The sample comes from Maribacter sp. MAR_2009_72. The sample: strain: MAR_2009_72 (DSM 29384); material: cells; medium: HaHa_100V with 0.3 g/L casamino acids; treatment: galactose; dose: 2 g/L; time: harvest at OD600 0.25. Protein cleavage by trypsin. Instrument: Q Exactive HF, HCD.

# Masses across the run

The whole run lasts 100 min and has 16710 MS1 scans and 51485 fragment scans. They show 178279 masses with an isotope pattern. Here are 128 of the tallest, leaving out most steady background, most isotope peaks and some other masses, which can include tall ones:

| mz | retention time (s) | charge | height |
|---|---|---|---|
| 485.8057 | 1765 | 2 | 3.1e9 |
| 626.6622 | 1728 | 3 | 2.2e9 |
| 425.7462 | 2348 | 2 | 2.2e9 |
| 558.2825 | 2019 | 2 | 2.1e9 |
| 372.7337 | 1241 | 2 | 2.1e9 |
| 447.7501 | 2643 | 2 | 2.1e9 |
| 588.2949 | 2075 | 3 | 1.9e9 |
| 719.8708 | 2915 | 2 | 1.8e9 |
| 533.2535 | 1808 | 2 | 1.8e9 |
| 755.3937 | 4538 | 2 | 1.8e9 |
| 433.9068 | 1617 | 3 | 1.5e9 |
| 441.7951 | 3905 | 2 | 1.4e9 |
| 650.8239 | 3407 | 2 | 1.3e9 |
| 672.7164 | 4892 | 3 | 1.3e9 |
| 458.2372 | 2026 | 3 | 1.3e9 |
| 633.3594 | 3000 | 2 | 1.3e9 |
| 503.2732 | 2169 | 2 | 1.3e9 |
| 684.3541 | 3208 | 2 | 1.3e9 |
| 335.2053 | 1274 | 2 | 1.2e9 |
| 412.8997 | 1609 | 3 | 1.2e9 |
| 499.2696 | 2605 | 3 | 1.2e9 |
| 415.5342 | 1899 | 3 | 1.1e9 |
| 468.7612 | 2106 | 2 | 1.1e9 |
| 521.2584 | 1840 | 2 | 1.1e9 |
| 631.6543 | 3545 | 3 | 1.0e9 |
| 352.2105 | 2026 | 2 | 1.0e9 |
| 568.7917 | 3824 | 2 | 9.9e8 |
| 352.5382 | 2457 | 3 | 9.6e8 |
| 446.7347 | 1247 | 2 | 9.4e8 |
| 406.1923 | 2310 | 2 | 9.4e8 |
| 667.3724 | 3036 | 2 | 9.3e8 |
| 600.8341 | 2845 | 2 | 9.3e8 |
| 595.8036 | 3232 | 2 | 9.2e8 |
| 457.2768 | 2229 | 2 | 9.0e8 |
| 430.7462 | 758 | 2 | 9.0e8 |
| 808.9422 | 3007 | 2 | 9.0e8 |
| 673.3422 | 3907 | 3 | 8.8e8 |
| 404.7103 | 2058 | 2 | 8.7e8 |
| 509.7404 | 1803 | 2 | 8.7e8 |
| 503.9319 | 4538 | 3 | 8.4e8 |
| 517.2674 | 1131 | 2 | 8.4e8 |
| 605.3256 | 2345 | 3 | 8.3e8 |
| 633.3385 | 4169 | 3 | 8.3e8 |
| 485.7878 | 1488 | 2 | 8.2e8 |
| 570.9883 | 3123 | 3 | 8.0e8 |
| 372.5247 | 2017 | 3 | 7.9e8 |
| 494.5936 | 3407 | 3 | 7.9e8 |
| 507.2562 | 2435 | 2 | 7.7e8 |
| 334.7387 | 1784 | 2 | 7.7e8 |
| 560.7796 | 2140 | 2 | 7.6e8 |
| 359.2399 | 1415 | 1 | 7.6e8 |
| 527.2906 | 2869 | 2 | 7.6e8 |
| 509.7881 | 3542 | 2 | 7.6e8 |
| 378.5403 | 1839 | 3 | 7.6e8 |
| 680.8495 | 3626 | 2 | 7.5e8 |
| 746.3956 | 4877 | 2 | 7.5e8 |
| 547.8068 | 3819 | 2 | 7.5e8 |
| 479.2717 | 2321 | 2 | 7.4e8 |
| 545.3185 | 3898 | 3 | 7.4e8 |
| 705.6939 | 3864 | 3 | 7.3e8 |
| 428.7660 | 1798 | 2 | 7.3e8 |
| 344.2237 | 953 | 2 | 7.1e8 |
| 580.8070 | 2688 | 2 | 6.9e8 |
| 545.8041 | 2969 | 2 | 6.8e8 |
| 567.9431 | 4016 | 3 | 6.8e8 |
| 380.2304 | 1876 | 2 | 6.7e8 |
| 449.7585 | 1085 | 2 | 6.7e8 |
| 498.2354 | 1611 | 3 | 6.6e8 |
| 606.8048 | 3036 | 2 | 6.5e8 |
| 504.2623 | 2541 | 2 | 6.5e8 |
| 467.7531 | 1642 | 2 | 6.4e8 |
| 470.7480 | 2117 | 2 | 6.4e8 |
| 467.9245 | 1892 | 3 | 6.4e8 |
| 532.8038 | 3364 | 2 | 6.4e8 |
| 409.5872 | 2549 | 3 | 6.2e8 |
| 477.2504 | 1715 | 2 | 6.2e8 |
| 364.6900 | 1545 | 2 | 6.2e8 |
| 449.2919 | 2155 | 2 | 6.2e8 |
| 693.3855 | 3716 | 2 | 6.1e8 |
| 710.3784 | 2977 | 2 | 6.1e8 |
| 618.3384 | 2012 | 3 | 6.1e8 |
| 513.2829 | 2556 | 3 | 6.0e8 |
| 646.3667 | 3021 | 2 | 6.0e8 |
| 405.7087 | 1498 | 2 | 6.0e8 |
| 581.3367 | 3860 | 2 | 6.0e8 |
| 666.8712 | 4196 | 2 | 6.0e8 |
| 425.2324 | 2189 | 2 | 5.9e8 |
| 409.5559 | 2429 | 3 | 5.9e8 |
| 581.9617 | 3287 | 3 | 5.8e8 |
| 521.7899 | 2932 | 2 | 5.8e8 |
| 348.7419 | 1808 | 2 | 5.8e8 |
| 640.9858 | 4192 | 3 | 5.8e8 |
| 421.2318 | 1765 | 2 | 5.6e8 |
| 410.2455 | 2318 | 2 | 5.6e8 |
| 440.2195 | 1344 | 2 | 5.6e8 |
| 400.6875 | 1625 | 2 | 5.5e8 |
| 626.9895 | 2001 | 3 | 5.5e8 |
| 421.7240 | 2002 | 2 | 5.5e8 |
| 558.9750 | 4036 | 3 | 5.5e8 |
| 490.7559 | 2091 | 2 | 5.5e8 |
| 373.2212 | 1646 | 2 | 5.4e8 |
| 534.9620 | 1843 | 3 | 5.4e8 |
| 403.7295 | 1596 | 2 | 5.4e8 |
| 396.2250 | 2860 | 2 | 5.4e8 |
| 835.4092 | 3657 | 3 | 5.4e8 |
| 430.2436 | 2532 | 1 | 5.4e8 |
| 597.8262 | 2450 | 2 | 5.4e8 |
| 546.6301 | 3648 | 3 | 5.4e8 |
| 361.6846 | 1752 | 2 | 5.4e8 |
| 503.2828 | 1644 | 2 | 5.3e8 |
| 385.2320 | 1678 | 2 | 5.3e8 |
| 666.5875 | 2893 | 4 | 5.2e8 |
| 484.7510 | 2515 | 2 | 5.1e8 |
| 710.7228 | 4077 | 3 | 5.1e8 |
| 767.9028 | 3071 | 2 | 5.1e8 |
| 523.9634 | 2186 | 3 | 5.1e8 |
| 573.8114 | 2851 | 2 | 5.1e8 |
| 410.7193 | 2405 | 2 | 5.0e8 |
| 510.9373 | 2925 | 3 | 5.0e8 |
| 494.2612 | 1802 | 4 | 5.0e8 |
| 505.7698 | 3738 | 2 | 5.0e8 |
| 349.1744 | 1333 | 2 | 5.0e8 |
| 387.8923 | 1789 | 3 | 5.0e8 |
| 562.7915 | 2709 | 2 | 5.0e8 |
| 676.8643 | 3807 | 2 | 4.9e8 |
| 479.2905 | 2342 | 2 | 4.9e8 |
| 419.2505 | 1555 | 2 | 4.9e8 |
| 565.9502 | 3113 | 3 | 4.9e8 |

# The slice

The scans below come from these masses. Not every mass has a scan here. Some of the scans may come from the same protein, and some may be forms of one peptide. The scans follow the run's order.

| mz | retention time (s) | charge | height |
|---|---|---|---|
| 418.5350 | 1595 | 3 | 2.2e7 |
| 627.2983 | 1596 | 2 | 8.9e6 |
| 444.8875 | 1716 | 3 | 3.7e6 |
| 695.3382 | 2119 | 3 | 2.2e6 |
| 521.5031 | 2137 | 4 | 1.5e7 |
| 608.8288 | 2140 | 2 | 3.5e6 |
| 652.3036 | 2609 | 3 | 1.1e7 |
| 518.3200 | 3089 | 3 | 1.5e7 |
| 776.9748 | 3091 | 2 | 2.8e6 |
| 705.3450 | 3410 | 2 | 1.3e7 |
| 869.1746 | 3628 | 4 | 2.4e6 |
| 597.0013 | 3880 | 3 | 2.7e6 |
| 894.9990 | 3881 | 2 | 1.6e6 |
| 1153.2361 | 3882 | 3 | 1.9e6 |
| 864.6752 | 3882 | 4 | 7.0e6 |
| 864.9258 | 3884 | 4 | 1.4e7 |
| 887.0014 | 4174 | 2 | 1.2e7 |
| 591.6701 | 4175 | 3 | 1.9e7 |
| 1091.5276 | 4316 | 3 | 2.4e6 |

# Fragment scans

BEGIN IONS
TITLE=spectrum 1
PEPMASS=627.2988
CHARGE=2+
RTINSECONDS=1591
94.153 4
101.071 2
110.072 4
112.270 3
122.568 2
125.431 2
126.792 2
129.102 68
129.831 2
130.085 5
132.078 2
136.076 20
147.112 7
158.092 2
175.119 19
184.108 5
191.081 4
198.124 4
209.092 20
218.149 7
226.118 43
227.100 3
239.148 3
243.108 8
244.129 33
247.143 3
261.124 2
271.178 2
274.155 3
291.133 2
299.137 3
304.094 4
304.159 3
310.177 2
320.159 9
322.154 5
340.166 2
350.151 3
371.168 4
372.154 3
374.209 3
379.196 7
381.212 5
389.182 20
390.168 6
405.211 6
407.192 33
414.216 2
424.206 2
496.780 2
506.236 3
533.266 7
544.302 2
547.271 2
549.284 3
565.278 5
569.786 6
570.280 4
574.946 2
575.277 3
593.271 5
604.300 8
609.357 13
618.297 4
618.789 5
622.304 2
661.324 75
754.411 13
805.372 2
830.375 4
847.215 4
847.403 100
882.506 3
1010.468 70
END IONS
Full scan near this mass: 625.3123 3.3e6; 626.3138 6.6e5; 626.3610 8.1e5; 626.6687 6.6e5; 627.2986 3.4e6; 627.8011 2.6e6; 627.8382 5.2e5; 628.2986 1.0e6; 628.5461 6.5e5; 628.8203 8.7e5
Peptide matches: {"DKYWGAQTER": "99%"}
Peak assignments:
- 101.071: imm Q
- 136.076: imm Y
- 158.092: y1-NH3
- 175.119: y1
- 226.118: b2-H2O
- 227.100: b2-NH3
- 244.129: b2
- 304.159: y2
- 322.154: internal YW-CO
- 350.151: internal YW
- 379.196: a3
- 389.182: b3-H2O
- 390.168: b3-NH3
- 405.211: y3
- 407.192: b3
- 424.206: y7^2
- 533.266: y4
- 565.278: a4
- 569.786: y9^2
- 593.271: b4
- 604.300: y5
- 618.297: prec-H2O^2
- 618.789: prec-NH3^2
- 661.324: y6
- 830.375: y7-NH3
- 847.403: y7
- 1010.468: y8

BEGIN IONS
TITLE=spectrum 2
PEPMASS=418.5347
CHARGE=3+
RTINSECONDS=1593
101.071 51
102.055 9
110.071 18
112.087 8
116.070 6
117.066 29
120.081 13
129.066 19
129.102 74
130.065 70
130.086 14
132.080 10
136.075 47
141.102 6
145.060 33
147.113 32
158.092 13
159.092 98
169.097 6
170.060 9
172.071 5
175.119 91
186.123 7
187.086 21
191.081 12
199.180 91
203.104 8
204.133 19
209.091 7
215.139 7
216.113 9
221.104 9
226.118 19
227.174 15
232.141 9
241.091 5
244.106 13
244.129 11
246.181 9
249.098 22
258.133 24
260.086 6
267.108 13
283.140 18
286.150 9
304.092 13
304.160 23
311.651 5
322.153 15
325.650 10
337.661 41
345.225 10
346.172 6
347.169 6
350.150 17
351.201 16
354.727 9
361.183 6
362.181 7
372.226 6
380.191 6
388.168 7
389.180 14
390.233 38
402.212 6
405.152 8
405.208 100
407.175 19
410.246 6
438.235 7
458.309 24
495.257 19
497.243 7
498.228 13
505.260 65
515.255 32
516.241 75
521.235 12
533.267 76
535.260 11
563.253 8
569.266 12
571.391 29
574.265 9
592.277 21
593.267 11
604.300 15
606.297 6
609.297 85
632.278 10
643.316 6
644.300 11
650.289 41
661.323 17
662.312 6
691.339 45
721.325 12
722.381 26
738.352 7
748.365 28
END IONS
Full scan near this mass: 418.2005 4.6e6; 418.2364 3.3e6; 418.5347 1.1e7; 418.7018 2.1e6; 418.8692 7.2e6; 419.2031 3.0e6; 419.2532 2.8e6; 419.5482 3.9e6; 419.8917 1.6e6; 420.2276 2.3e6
Same neutral mass as scan 1, in a different charge state and at about the same time. Recurring here: that scan's b2, b4, y1, y2, y3, y4, y5 and y6.
Peptide matches: {"DKYWGAQTER": "99%"}
Peak assignments:
- 101.071: imm Q
- 102.055: imm E
- 112.087: imm R-NH3
- 136.075: imm Y
- 158.092: y1-NH3
- 159.092: imm W
- 175.119: y1
- 226.118: b2-H2O
- 244.129: b2
- 258.133: y4-H2O^2
- 283.140: y7^3
- 286.150: y2-H2O
- 304.160: y2
- 325.650: b5^2
- 380.191: y9^3
- 389.180: b3-H2O
- 405.208: y3
- 515.255: y4-H2O
- 516.241: y4-NH3
- 533.267: y4
- 535.260: internal KYWG
- 593.267: b4
- 604.300: y5
- 632.278: b5-H2O
- 643.316: y6-H2O
- 644.300: y6-NH3
- 650.289: b5
- 661.323: y6
- 721.325: b6
Apparently also in the isolation window: IINGSFGK/2 at m/z 418.24, with y1 147.113, y2 204.133, b2 227.174, y3 351.201, y4 438.235, y5 495.257, y6 609.297, y7 722.381

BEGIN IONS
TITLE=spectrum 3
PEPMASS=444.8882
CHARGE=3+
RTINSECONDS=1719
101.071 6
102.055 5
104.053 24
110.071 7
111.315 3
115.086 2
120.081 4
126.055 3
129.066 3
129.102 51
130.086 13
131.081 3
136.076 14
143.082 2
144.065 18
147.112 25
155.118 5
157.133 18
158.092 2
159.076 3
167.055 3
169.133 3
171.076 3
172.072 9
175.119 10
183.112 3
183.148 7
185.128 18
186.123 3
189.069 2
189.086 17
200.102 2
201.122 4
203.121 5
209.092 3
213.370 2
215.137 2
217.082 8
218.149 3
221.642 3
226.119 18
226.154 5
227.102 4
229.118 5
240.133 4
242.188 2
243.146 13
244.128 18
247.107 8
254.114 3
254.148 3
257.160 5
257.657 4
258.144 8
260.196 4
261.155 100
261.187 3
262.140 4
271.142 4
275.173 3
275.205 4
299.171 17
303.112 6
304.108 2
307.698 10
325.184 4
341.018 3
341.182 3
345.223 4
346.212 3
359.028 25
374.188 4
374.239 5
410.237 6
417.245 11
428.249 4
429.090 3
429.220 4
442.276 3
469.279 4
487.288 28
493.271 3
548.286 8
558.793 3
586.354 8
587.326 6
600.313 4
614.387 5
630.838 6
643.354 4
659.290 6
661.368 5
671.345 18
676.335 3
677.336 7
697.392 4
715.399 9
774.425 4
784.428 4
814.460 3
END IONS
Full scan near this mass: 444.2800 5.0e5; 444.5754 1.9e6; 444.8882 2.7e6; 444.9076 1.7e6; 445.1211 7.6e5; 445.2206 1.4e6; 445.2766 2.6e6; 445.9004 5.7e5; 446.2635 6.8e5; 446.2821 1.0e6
Peptide matches: {"DTMGNVEVPKDK": "98%"}
Peak assignments:
- 102.055: imm E
- 104.053: imm M
- 129.102: y1-H2O
- 130.086: y1-NH3
- 147.112: y1
- 189.086: a2
- 217.082: b2
- 244.128: y2-H2O
- 262.140: y2
- 271.142: internal GNV
- 303.112: internal MGN
- 341.182: internal PKD
- 469.279: y4-H2O
- 487.288: y4
- 493.271: y9^2
- 558.793: y10^2
- 586.354: y5
- 600.313: y11-H2O^2
- 697.392: y6-H2O
- 715.399: y6
- 814.460: y7
Apparently also in the isolation window: ASNRLEIMAAQK/3 at m/z 444.57, with b2 159.076, y2 275.173, y4 417.245, b4 429.220, y5 548.286, y6 661.368, b6 671.345, b7 784.428

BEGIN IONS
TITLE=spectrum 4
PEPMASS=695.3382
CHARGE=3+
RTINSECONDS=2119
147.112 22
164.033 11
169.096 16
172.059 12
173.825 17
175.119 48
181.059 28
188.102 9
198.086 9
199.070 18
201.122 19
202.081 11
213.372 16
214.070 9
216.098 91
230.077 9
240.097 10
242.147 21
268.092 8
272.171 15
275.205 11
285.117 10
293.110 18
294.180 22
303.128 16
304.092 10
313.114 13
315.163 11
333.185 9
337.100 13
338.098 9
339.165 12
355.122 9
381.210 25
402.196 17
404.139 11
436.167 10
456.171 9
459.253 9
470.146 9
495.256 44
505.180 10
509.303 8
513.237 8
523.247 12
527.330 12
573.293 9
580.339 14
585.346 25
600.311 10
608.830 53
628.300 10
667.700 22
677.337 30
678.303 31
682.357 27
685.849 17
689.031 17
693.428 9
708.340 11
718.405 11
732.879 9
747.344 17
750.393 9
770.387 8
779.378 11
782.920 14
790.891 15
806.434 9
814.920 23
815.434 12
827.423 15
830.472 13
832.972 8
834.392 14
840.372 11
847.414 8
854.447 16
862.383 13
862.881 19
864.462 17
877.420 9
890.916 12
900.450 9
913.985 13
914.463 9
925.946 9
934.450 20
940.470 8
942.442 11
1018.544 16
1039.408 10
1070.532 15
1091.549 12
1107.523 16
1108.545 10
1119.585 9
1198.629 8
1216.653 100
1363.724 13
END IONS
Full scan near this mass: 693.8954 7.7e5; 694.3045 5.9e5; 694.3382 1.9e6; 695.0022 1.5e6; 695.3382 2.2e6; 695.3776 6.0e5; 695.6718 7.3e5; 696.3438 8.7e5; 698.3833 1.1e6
Peptide matches: {"SQSSNDTFPTGMHIAAYKK selected as M+1": "99%"}
Peak assignments:
- 147.112: y1
- 188.102: a2
- 198.086: b2-H2O
- 199.070: b2-NH3
- 216.098: b2
- 275.205: y2
- 285.117: b3-H2O
- 303.128: b3
- 404.139: internal SSND
- 509.303: y4
- 580.339: y5
- 600.311: y11-NH3^2
- 608.830: y11^2
- 682.357: y12^2
- 693.428: y6
- 732.879: y13^2
- 830.472: y7
- 847.414: y15^2
- 890.916: y16^2
- 925.946: y17-NH3^2
- 934.450: y17^2
- 1018.544: y9
- 1119.585: y10
- 1198.629: y11-H2O
- 1216.653: y11
- 1363.724: y12

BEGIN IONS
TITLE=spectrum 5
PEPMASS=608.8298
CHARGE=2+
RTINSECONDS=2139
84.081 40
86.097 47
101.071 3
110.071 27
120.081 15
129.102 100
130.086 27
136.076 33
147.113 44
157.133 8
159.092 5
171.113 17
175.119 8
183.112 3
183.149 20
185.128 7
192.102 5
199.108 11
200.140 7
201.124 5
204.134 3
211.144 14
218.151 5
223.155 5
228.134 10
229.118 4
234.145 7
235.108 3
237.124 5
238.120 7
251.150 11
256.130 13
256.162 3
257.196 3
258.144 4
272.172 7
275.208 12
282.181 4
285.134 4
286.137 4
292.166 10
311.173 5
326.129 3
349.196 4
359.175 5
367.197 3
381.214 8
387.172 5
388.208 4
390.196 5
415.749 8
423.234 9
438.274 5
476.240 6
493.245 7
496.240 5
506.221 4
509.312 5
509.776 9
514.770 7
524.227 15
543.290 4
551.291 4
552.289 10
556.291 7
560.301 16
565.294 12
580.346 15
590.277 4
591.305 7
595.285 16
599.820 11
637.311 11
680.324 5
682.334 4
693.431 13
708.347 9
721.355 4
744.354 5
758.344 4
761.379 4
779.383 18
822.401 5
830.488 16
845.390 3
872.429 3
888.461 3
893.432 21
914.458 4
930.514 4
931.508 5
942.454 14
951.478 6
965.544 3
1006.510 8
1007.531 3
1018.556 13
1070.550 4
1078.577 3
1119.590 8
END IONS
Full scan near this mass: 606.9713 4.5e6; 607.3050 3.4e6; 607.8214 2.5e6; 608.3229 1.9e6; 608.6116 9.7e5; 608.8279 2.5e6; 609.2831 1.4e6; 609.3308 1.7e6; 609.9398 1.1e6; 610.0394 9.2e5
Peptide matches: {"PTGMHIAAYKK": "99%"}
Peak assignments:
- 84.081: imm K-NH3
- 86.097: imm L/I
- 110.071: imm H
- 129.102: y1-H2O
- 130.086: y1-NH3
- 136.076: imm Y
- 147.113: y1
- 157.133: internal IA-CO
- 171.113: a2
- 185.128: internal IA
- 199.108: b2
- 223.155: internal HI-CO
- 228.134: a3
- 235.108: internal AY
- 238.120: b3-H2O
- 251.150: internal HI
- 256.130: b3
- 257.196: y2-H2O
- 275.208: y2
- 292.166: internal YK
- 326.129: internal GMH
- 359.175: a4
- 387.172: b4
- 390.196: b8^2
- 415.749: y7^2
- 438.274: y3
- 506.221: b5-H2O
- 509.312: y4
- 509.776: y9^2
- 524.227: b5
- 551.291: y10-H2O^2
- 560.301: y10^2
- 580.346: y5
- 599.820: prec-H2O^2
- 637.311: b6
- 693.431: y6
- 708.347: b7
- 761.379: b8-H2O
- 779.383: b8
- 830.488: y7
- 914.458: a9
- 942.454: b9
- 1018.556: y9
- 1070.550: b10
- 1119.590: y10

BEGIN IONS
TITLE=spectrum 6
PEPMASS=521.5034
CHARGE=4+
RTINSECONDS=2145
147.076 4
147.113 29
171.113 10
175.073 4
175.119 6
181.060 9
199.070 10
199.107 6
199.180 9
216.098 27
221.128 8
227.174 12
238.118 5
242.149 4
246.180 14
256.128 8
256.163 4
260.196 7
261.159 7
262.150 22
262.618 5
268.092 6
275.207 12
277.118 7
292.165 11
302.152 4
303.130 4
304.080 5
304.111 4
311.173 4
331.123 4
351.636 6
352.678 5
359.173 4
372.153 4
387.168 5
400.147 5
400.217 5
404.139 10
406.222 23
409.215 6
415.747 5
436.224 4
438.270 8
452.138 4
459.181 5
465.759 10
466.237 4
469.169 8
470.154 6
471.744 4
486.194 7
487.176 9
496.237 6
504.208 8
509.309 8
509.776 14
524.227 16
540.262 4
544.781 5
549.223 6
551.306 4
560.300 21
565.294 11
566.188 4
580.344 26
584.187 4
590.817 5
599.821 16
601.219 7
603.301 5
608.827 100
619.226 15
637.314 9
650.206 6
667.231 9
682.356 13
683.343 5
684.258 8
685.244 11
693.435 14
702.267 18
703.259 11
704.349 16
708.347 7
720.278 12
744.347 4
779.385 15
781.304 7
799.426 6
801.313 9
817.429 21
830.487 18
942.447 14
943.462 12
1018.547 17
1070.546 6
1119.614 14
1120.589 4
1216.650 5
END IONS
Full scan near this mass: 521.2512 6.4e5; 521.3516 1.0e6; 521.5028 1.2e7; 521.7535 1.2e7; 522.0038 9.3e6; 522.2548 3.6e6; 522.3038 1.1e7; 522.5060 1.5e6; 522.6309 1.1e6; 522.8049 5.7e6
Compared with scan 5, this peptide measures about 866.34 Da heavier. The peaks in common include that scan's y4, y5, y6, y7, y7^2, y9, y9^2 and y10^2.
Peptide matches: {"SQSSNDTFPTGMHIAAYKK": "99%"}
Peak assignments:
- 147.076: internal SS-CO
- 147.113: y1
- 171.113: internal PT-CO
- 175.073: internal SS
- 199.070: b2-NH3
- 199.107: internal PT
- 216.098: b2
- 238.118: internal PTG-H2O
- 256.128: internal PTG
- 256.163: internal IAA
- 275.207: y2
- 292.165: internal YK
- 303.130: b3
- 331.123: internal NDT
- 372.153: b4-H2O
- 387.168: internal PTGM
- 404.139: internal SSND
- 406.222: y11^3
- 415.747: y7^2
- 438.270: y3
- 486.194: b5-H2O
- 487.176: b5-NH3
- 504.208: b5
- 509.309: y4
- 509.776: y9^2
- 524.227: internal PTGMH
- 560.300: y10^2
- 580.344: y5
- 599.821: y11-H2O^2
- 601.219: b6-H2O
- 608.827: y11^2
- 619.226: b6
- 637.314: internal PTGMHI
- 682.356: y12^2
- 693.435: y6
- 702.267: b7-H2O
- 703.259: b7-NH3
- 720.278: b7
- 830.487: y7
- 1018.547: y9
- 1216.650: y11

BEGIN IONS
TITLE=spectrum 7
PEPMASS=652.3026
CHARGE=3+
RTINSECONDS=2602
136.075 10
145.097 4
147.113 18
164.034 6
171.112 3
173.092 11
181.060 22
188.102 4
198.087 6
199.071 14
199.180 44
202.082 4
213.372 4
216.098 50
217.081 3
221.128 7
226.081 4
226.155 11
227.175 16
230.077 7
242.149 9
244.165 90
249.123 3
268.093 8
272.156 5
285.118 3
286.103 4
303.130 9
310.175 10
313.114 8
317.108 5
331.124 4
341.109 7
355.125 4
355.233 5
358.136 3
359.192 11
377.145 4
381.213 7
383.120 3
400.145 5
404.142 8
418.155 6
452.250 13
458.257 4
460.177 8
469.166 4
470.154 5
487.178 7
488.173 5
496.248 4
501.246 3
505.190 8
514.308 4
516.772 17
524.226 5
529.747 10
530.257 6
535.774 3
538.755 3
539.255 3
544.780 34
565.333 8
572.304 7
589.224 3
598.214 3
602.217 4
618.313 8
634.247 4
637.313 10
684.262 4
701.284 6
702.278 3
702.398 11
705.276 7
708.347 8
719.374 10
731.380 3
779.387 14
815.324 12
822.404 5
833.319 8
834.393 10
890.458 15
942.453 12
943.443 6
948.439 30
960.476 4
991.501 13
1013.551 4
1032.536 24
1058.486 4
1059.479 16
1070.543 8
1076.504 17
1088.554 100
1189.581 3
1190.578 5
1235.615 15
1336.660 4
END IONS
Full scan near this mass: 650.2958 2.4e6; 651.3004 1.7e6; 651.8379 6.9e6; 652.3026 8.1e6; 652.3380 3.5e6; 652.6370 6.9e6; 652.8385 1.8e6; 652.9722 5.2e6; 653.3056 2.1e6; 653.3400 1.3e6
Relative to scan 6, this peptide measures about 128.10 Da lighter. Shared peaks include scan 6's b2, b3 and y1. Shifted by that mass: scan 6's y3 to 310.175 (y2 here), y4 to 381.213 (y3 here), y5 to 452.250 (y4 here), y6 to 565.333 (y5 here), y7 to 702.398 (y6 here).
Peptide matches: {"SQSSNDTFPTGMHIAAYK": "99%"}
Peak assignments:
- 136.075: imm Y
- 147.113: y1
- 188.102: a2
- 198.087: b2-H2O
- 199.071: b2-NH3
- 216.098: b2
- 285.118: b3-H2O
- 286.103: b3-NH3
- 303.130: b3
- 310.175: y2
- 313.114: internal NDT-H2O
- 317.108: internal SND
- 331.124: internal NDT
- 381.213: y3
- 404.142: internal SSND
- 418.155: internal SNDT
- 452.250: y4
- 487.178: b5-NH3
- 524.226: internal PTGMH
- 535.774: y10-H2O^2
- 544.780: y10^2
- 565.333: y5
- 618.313: y11^2
- 637.313: internal PTGMHI
- 702.398: y6
- 890.458: y8
- 991.501: y9
- 1070.543: y10-H2O
- 1088.554: y10
- 1235.615: y11
- 1336.660: y12
Apparently also in the isolation window: ILQNDFNVDPK/2 at m/z 651.84, with b2 227.175, y2 244.165, b3 355.233, y3 359.192, y4 458.257, y5 572.304, y6 719.374, y7 834.393, y8 948.439, y9 1076.504, y10 1189.581

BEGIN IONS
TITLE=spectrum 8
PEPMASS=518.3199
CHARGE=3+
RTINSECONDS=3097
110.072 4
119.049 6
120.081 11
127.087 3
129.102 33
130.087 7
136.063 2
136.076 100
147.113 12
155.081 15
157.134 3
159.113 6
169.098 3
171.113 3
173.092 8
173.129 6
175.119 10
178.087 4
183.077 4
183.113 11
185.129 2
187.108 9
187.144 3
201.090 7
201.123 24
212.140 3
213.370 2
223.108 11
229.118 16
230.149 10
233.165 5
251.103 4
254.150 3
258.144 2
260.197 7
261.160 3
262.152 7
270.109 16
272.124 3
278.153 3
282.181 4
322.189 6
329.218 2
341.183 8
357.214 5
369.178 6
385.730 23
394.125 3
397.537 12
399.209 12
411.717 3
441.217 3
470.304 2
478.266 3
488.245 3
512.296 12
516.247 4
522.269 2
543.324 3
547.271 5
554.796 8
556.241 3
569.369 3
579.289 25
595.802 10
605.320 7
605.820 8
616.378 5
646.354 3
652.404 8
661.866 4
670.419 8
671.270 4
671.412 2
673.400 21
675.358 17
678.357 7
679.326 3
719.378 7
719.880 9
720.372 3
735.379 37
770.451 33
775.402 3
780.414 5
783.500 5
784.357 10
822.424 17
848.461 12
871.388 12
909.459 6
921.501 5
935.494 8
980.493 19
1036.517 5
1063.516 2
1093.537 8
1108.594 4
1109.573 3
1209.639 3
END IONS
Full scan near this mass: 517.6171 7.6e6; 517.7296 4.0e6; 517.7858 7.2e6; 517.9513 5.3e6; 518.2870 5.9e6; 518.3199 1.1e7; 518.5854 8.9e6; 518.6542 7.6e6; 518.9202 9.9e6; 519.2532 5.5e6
Peptide matches: {"KIVEVTIPGVTQLR": "90%"}
Peak assignments:
- 175.119: y1
- 385.730: y7^2
- 569.369: b5
- 616.378: y5
- 652.404: b6-H2O
- 670.419: b6
- 673.400: y6
- 770.451: y7
- 783.500: b7
Apparently also in the isolation window: YSLDDYMK/2 at m/z 517.73, with y1 147.113, b2 251.103, y2 278.153, y3 441.217, y4 556.241, y5 671.270, y6 784.357, y7 871.388

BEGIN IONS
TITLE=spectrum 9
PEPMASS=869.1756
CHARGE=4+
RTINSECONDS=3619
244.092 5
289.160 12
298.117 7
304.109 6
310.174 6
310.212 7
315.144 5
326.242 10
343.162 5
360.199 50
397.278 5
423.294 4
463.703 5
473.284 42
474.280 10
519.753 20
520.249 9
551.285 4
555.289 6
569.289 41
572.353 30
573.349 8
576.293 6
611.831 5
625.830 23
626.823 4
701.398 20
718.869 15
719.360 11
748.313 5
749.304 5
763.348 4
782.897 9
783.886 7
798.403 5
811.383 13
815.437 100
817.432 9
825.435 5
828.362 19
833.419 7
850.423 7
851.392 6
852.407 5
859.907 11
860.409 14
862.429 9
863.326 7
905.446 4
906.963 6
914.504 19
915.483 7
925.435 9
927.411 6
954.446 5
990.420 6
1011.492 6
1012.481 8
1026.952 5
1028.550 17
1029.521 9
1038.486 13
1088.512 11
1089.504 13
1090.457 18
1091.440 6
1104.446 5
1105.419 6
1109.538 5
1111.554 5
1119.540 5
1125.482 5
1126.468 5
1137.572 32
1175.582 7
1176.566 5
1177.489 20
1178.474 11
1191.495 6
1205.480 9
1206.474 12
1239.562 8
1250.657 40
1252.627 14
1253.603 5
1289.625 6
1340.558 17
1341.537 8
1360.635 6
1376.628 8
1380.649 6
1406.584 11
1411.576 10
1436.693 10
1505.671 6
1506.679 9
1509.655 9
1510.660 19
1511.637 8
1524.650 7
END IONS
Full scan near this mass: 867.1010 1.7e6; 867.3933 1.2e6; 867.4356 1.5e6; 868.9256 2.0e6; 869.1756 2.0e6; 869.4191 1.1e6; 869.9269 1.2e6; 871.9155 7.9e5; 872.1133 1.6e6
Peptide matches: {"GKHDDQFPLVIWQTGSGTQSNM(ox)NVNEVIANR selected as M+2": "98%"}
Peak assignments:
- 244.092: internal DQ
- 289.160: y2
- 310.212: internal PLV
- 315.144: internal WQ
- 326.242: internal LVI
- 343.162: internal VNE
- 360.199: y3
- 423.294: internal PLVI
- 473.284: y4
- 519.753: b9^2
- 569.289: b10^2
- 572.353: y5
- 625.830: b11^2
- 701.398: y6
- 718.869: b12^2
- 782.897: b13^2
- 798.403: y7-NH3
- 815.437: y7
- 828.362: b7
- 833.419: b14^2
- 905.446: b16^2
- 914.504: y8
- 954.446: y18^2
- 1028.550: y9
- 1038.486: b9
- 1137.572: b10
- 1175.582: y10
- 1250.657: b11
- 1289.625: y11

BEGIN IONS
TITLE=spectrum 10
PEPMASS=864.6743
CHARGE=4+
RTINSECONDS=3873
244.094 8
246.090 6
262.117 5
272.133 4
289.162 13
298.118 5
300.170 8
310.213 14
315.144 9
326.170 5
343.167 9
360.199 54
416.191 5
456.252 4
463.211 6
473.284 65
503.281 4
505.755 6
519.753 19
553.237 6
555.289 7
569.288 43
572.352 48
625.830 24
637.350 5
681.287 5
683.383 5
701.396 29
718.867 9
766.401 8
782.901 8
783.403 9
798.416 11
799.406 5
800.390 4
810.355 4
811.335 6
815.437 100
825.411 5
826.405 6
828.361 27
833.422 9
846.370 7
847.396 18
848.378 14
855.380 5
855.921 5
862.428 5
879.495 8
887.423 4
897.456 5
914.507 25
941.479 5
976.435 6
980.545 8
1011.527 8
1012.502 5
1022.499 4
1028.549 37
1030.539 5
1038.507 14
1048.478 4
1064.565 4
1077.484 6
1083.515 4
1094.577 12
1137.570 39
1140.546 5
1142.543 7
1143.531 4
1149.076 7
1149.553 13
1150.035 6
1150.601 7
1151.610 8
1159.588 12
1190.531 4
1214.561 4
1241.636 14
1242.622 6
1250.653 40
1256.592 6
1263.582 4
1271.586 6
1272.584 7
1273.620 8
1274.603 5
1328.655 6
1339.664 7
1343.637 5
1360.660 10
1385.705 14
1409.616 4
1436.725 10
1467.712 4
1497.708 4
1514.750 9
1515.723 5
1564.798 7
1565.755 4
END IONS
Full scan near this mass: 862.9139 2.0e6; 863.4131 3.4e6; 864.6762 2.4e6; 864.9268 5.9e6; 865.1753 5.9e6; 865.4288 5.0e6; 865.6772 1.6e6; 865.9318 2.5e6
Peptide matches: {"GKHDDQFPLVIWQTGSGTQSNMNVNEVIANR": "99%"}
Peak assignments:
- 244.094: internal DQ
- 246.090: internal NM
- 272.133: y2-NH3
- 289.162: y2
- 300.170: internal IW
- 310.213: internal PLV
- 315.144: internal WQ
- 360.199: y3
- 416.191: internal WQT
- 456.252: y4-NH3
- 463.211: b8^2
- 473.284: y4
- 519.753: b9^2
- 553.237: b5
- 569.288: b10^2
- 572.352: y5
- 625.830: b11^2
- 681.287: b6
- 683.383: y6-H2O
- 701.396: y6
- 718.867: b12^2
- 782.901: b13^2
- 783.403: b13^2 13C
- 798.416: y7-NH3
- 810.355: b7-H2O
- 811.335: b7-NH3
- 815.437: y7
- 828.361: b7
- 833.422: b14^2
- 887.423: y17-NH3^2
- 914.507: y8
- 1011.527: y9-NH3
- 1028.549: y9
- 1038.507: b9
- 1083.515: b20-NH3^2
- 1137.570: b10
- 1140.546: b21-NH3^2
- 1159.588: y10
- 1214.561: b22^2
- 1250.653: b11
- 1256.592: y11-NH3
- 1271.586: b23^2
- 1273.620: y11
- 1343.637: y12-NH3
- 1360.660: y12
- 1436.725: b12
- 1564.798: b13

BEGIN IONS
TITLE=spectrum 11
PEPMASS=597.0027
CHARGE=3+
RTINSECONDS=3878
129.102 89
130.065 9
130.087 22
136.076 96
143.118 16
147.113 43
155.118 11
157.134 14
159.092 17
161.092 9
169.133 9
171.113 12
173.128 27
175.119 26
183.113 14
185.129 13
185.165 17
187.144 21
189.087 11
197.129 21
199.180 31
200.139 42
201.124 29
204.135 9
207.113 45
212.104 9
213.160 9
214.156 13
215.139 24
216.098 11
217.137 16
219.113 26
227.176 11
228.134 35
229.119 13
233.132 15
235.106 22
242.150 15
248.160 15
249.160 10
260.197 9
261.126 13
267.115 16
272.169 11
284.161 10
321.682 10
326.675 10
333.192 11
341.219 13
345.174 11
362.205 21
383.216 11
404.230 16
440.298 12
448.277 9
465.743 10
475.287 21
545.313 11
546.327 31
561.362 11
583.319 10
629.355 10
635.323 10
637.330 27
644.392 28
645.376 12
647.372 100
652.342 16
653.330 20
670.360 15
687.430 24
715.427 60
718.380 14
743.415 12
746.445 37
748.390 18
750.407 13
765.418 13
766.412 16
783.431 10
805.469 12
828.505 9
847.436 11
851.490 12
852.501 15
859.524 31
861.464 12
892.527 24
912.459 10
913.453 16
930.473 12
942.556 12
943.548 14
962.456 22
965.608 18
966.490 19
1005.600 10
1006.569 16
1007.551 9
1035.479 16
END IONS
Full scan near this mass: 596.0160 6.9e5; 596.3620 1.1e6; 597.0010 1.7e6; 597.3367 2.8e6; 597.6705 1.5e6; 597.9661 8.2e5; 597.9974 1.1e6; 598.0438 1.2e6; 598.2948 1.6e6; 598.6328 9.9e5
Peptide matches: {"QLLNNSLM(ox)LVTALNTK": "99%"}
Peak assignments:
- 129.102: y1-H2O
- 130.087: y1-NH3
- 147.113: y1
- 214.156: a2
- 242.150: b2
- 248.160: y2
- 341.219: internal LLN
- 345.174: y3-NH3
- 362.205: y3
- 475.287: y4
- 546.327: y5
- 583.319: b5
- 629.355: y6-H2O
- 647.372: y6
- 652.342: b6-H2O
- 653.330: b6-NH3
- 670.360: b6
- 746.445: y7
- 765.418: b7-H2O
- 766.412: b7-NH3
- 783.431: b7
- 859.524: y8
- 912.459: b8-H2O
- 913.453: b8-NH3
- 930.473: b8
- 942.556: y9-CH4SO
- 1006.569: y9

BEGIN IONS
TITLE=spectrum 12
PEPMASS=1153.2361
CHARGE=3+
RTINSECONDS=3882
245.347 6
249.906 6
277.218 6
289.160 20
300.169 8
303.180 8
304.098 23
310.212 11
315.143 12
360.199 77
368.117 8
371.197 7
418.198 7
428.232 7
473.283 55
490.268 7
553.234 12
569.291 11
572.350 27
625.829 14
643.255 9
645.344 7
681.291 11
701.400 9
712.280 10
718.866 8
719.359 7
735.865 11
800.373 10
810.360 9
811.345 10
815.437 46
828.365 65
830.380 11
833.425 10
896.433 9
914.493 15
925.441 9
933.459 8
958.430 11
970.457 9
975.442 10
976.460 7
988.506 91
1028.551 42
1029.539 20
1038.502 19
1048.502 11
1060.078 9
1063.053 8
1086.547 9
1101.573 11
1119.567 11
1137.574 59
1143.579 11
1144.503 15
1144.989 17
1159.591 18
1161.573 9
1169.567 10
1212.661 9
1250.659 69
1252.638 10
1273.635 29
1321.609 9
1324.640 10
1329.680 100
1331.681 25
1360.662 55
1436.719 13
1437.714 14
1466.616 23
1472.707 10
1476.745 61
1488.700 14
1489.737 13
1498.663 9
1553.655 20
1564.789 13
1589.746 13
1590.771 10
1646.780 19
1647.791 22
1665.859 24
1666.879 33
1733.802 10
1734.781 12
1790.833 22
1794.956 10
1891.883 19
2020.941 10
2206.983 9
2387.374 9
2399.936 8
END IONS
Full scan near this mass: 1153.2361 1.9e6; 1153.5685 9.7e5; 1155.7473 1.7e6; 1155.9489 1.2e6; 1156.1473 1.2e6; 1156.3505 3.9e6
Peptide matches: {"GKHDDQFPLVIWQTGSGTQSNMNVNEVIANR selected as M+2": "99%"}
Peak assignments:
- 289.160: y2
- 300.169: internal IW
- 310.212: internal PLV
- 315.143: internal WQ
- 360.199: y3
- 368.117: internal HDD
- 428.232: internal IWQ
- 473.283: y4
- 553.234: b5
- 569.291: b10^2
- 572.350: y5
- 625.829: b11^2
- 681.291: b6
- 701.400: y6
- 718.866: b12^2
- 735.865: y13-H2O^2
- 800.373: a7
- 810.360: b7-H2O
- 811.345: b7-NH3
- 815.437: y7
- 828.365: b7
- 833.425: b14^2
- 896.433: b16-H2O^2
- 914.493: y8
- 925.441: b17-NH3^2
- 1028.551: y9
- 1038.502: b9
- 1048.502: b19^2
- 1119.567: b10-H2O
- 1137.574: b10
- 1159.591: y10
- 1250.659: b11
- 1273.635: y11
- 1360.662: y12
- 1436.719: b12
- 1437.714: b12 13C
- 1488.700: y13
- 1564.789: b13
- 1589.746: y14
- 1646.780: y15
- 1647.791: y15 13C
- 1665.859: b14
- 1733.802: y16
- 1790.833: y17
- 1891.883: y18

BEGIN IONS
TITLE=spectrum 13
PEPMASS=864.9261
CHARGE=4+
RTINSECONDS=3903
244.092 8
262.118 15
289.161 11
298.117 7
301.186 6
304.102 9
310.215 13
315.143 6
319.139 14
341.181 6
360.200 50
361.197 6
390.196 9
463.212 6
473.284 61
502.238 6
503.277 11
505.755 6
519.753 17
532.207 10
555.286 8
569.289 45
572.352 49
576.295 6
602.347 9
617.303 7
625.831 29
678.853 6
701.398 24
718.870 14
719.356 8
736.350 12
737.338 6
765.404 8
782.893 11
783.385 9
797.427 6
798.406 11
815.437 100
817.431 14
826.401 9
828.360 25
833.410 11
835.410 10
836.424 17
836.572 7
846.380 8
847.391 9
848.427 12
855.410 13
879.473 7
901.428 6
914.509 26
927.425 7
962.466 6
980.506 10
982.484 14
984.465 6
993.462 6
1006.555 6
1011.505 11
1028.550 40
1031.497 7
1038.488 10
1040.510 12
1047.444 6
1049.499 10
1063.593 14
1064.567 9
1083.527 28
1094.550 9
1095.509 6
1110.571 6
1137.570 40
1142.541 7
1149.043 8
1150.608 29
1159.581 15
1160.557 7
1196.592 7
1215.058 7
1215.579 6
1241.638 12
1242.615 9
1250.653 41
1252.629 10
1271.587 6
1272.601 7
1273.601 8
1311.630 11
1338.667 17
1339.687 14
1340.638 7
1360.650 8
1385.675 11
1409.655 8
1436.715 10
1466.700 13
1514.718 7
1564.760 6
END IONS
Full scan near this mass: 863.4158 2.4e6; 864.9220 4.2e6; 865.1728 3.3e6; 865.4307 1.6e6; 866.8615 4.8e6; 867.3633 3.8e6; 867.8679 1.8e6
Peptide matches: {"GKHDDQFPLVIWQTGSGTQSNMNVNEVIANR selected as M+1": "90%"}
Peak assignments:
- 244.092: internal DQ
- 289.161: y2
- 310.215: internal PLV
- 315.143: internal WQ
- 360.200: y3
- 463.212: b8^2
- 473.284: y4
- 519.753: b9^2
- 569.289: b10^2
- 572.352: y5
- 625.831: b11^2
- 701.398: y6
- 718.870: b12^2
- 736.350: y13-NH3^2
- 782.893: b13^2
- 797.427: y7-H2O
- 798.406: y7-NH3
- 815.437: y7
- 828.360: b7
- 833.410: b14^2
- 914.509: y8
- 984.465: b18^2
- 1011.505: y9-NH3
- 1028.550: y9
- 1038.488: b9
- 1083.527: b20-NH3^2
- 1137.570: b10
- 1142.541: y10-NH3
- 1149.043: b21^2
- 1159.581: y10
- 1250.653: b11
- 1271.587: b23^2
- 1360.650: y12
- 1436.715: b12
- 1564.760: b13

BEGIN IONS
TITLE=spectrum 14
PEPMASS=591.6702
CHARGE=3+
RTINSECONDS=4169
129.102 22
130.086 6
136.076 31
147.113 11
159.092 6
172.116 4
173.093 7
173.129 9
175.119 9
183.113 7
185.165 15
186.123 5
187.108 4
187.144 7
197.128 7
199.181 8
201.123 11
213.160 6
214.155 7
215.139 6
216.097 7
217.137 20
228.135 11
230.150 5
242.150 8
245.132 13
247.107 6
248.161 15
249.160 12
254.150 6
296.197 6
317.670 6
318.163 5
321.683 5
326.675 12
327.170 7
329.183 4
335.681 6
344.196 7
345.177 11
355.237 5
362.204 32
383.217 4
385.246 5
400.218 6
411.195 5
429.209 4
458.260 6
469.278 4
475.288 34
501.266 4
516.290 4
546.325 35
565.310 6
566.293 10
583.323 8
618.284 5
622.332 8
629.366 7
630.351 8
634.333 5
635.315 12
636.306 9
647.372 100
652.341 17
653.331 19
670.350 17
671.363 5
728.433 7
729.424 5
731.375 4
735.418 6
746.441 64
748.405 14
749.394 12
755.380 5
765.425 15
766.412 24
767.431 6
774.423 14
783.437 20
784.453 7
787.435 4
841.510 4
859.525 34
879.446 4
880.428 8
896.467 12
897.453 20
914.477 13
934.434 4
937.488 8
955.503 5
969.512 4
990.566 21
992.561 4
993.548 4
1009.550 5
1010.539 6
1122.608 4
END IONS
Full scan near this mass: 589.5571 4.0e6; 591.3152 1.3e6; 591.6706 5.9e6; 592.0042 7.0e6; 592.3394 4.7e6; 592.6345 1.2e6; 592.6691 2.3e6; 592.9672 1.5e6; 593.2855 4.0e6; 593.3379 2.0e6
Compared with scan 11, this peptide measures about 16.00 Da lighter. Recurring here: that scan's y1, y2, y3, y4, y5, y6, y7 and y8. Shifted by that mass: that scan's b8 to 914.477, y9 to 990.566.
Peptide matches: {"QLLNNSLMLVTALNTK": "99%"}
Peak assignments:
- 129.102: y1-H2O
- 130.086: y1-NH3
- 147.113: y1
- 173.093: y3-NH3^2
- 173.129: internal SL-CO
- 183.113: internal SL-H2O
- 185.165: internal LV-CO
- 201.123: internal SL
- 213.160: internal LV
- 214.155: a2
- 216.097: internal NT
- 217.137: internal LM-CO
- 228.135: internal LN
- 230.150: y2-H2O
- 242.150: b2
- 245.132: internal LM
- 248.161: y2
- 329.183: internal LNT
- 344.196: y3-H2O
- 345.177: y3-NH3
- 355.237: b3
- 362.204: y3
- 385.246: internal LVTA
- 400.218: internal TALN
- 429.209: internal LNNS
- 458.260: y4-NH3
- 469.278: b4
- 475.288: y4
- 546.325: y5
- 565.310: b5-H2O
- 566.293: b5-NH3
- 583.323: b5
- 629.366: y6-H2O
- 630.351: y6-NH3
- 647.372: y6
- 652.341: b6-H2O
- 653.331: b6-NH3
- 670.350: b6
- 728.433: y7-H2O
- 746.441: y7
- 765.425: b7-H2O
- 766.412: b7-NH3
- 783.437: b7
- 841.510: y8-H2O
- 859.525: y8
- 896.467: b8-H2O
- 897.453: b8-NH3
- 914.477: b8
- 990.566: y9
- 1009.550: b9-H2O
- 1010.539: b9-NH3

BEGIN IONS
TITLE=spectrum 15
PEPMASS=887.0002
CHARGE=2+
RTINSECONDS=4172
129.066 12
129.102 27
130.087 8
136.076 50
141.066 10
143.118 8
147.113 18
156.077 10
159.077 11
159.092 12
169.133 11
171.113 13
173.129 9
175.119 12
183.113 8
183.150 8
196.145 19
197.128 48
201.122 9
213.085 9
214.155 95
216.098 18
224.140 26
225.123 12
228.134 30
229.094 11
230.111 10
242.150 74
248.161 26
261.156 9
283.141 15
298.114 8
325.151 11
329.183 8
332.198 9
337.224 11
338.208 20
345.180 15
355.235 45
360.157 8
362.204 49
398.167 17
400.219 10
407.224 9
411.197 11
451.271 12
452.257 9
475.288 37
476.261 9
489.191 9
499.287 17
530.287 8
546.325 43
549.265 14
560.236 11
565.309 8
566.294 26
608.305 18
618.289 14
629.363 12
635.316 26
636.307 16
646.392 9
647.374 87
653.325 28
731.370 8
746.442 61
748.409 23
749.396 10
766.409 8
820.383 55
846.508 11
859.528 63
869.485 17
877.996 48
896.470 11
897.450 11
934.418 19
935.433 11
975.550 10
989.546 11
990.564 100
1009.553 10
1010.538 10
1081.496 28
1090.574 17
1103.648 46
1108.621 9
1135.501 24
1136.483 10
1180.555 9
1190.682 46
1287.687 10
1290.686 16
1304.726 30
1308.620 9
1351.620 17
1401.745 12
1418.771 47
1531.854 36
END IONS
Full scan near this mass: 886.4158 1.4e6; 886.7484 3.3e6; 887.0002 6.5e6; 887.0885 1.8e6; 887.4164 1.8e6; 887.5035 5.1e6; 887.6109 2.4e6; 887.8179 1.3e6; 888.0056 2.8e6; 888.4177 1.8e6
The same neutral mass as scan 14, in a different charge state and at about the same time. The peaks in common include that scan's y2, y3, y4, y5, y6, y7, y8 and y9.
Peptide matches: {"QLLNNSLMLVTALNTK": "99%"}
Peak assignments:
- 129.102: y1-H2O
- 130.087: y1-NH3
- 147.113: y1
- 214.155: a2
- 216.098: internal NT
- 224.140: b2-H2O
- 225.123: b2-NH3
- 228.134: internal LN
- 229.094: internal NN
- 242.150: b2
- 248.161: y2
- 329.183: internal LNT
- 337.224: b3-H2O
- 338.208: b3-NH3
- 345.180: y3-NH3
- 355.235: b3
- 362.204: y3
- 400.219: internal TALN
- 451.271: b4-H2O
- 475.288: y4
- 546.325: y5
- 565.309: b5-H2O
- 566.294: b5-NH3
- 629.363: y6-H2O
- 647.374: y6
- 653.325: b6-NH3
- 746.442: y7
- 766.409: b7-NH3
- 859.528: y8
- 877.996: prec-H2O^2
- 896.470: b8-H2O
- 897.450: b8-NH3
- 990.564: y9
- 1009.553: b9-H2O
- 1010.538: b9-NH3
- 1103.648: y10
- 1108.621: b10-H2O
- 1190.682: y11
- 1304.726: y12
- 1401.745: y13-NH3
- 1418.771: y13
- 1531.854: y14
Apparently also in the isolation window: VTTIDVPLSASQGVSLDEVTVTTVAR/3 at m/z 886.81, with y1 175.119, b2 201.122, b5 530.287, y6 646.392, y8 846.508, y9 975.550, y10 1090.574, y12 1290.686

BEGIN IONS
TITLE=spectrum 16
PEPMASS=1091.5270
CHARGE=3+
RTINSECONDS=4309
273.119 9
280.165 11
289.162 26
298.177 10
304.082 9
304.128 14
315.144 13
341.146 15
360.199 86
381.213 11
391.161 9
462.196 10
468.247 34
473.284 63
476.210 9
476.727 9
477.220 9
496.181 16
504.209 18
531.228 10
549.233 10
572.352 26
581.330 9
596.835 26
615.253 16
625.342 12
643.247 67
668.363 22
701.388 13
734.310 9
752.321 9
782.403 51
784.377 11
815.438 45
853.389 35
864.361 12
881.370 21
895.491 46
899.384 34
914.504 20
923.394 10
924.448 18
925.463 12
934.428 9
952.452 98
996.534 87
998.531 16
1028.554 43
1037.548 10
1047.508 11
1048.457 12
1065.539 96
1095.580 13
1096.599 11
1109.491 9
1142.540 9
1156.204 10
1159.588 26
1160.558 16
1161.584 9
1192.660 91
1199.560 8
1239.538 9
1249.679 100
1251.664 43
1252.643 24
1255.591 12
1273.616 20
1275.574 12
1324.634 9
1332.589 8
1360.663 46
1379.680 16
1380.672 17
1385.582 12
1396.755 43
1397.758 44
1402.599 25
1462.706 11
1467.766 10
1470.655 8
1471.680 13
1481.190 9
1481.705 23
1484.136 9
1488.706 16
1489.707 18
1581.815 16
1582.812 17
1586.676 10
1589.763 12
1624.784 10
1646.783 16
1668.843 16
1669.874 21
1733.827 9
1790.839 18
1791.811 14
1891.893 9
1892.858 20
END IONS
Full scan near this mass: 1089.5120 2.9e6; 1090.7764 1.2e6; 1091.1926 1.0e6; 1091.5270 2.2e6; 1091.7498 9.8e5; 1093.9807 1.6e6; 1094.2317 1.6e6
Peptide matches: {"HDDQFPLVIWQTGSGTQSNM(ox)NVNEVVANR": "90%"}
Peak assignments:
- 289.162: y2
- 360.199: y3
- 391.161: internal DQF
- 476.727: b8^2
- 496.181: b4
- 615.253: a5
- 643.247: b5
- 853.389: b7
- 934.428: b8-H2O
- 952.452: b8
- 996.534: y9-H2O
- 1037.548: a9
- 1065.539: b9
- 1161.584: y10
- 1379.680: b11
- 1380.672: y25-NH3^2
- 1462.706: b12-H2O
- 1624.784: b14

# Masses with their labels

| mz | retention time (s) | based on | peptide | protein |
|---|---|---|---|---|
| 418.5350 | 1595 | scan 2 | DKYWGAQTER | fumC |
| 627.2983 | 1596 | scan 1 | DKYWGAQTER | fumC |
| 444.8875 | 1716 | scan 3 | DTMGNVEVPKDK | fumC |
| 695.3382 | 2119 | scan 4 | SQSSNDTFPTGMHIAAYKK selected as M+1 | fumC |
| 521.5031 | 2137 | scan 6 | SQSSNDTFPTGMHIAAYKK | fumC |
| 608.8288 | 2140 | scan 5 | PTGMHIAAYKK | fumC |
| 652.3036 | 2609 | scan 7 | SQSSNDTFPTGMHIAAYK | fumC |
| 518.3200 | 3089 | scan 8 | KIVEVTIPGVTQLR | fumC |
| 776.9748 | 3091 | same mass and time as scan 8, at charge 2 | KIVEVTIPGVTQLR | fumC |
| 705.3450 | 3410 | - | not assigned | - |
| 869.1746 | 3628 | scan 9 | GKHDDQFPLVIWQTGSGTQSNM(ox)NVNEVIANR selected as M+2 | a variant or close relative of fumC |
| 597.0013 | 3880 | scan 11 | QLLNNSLM(ox)LVTALNTK | a variant or close relative of fumC |
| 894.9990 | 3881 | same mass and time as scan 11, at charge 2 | QLLNNSLM(ox)LVTALNTK | a variant or close relative of fumC |
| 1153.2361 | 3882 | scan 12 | GKHDDQFPLVIWQTGSGTQSNMNVNEVIANR selected as M+2 | a variant or close relative of fumC |
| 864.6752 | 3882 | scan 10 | GKHDDQFPLVIWQTGSGTQSNMNVNEVIANR | a variant or close relative of fumC |
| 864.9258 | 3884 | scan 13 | GKHDDQFPLVIWQTGSGTQSNMNVNEVIANR selected as M+1 | a variant or close relative of fumC |
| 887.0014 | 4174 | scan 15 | QLLNNSLMLVTALNTK | a variant or close relative of fumC |
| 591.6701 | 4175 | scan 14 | QLLNNSLMLVTALNTK | a variant or close relative of fumC |
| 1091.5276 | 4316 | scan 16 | HDDQFPLVIWQTGSGTQSNM(ox)NVNEVVANR | fumC |

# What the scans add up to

- Scans 1, 2, 3, 4, 5, 6, 7, 8, 9, 10, 11, 12, 13, 14, 15 and 16: 9 peptides of Fumarate hydratase class II (fumC, A0ABY0UHR4, Maribacter dokdonensis) or of its close relatives.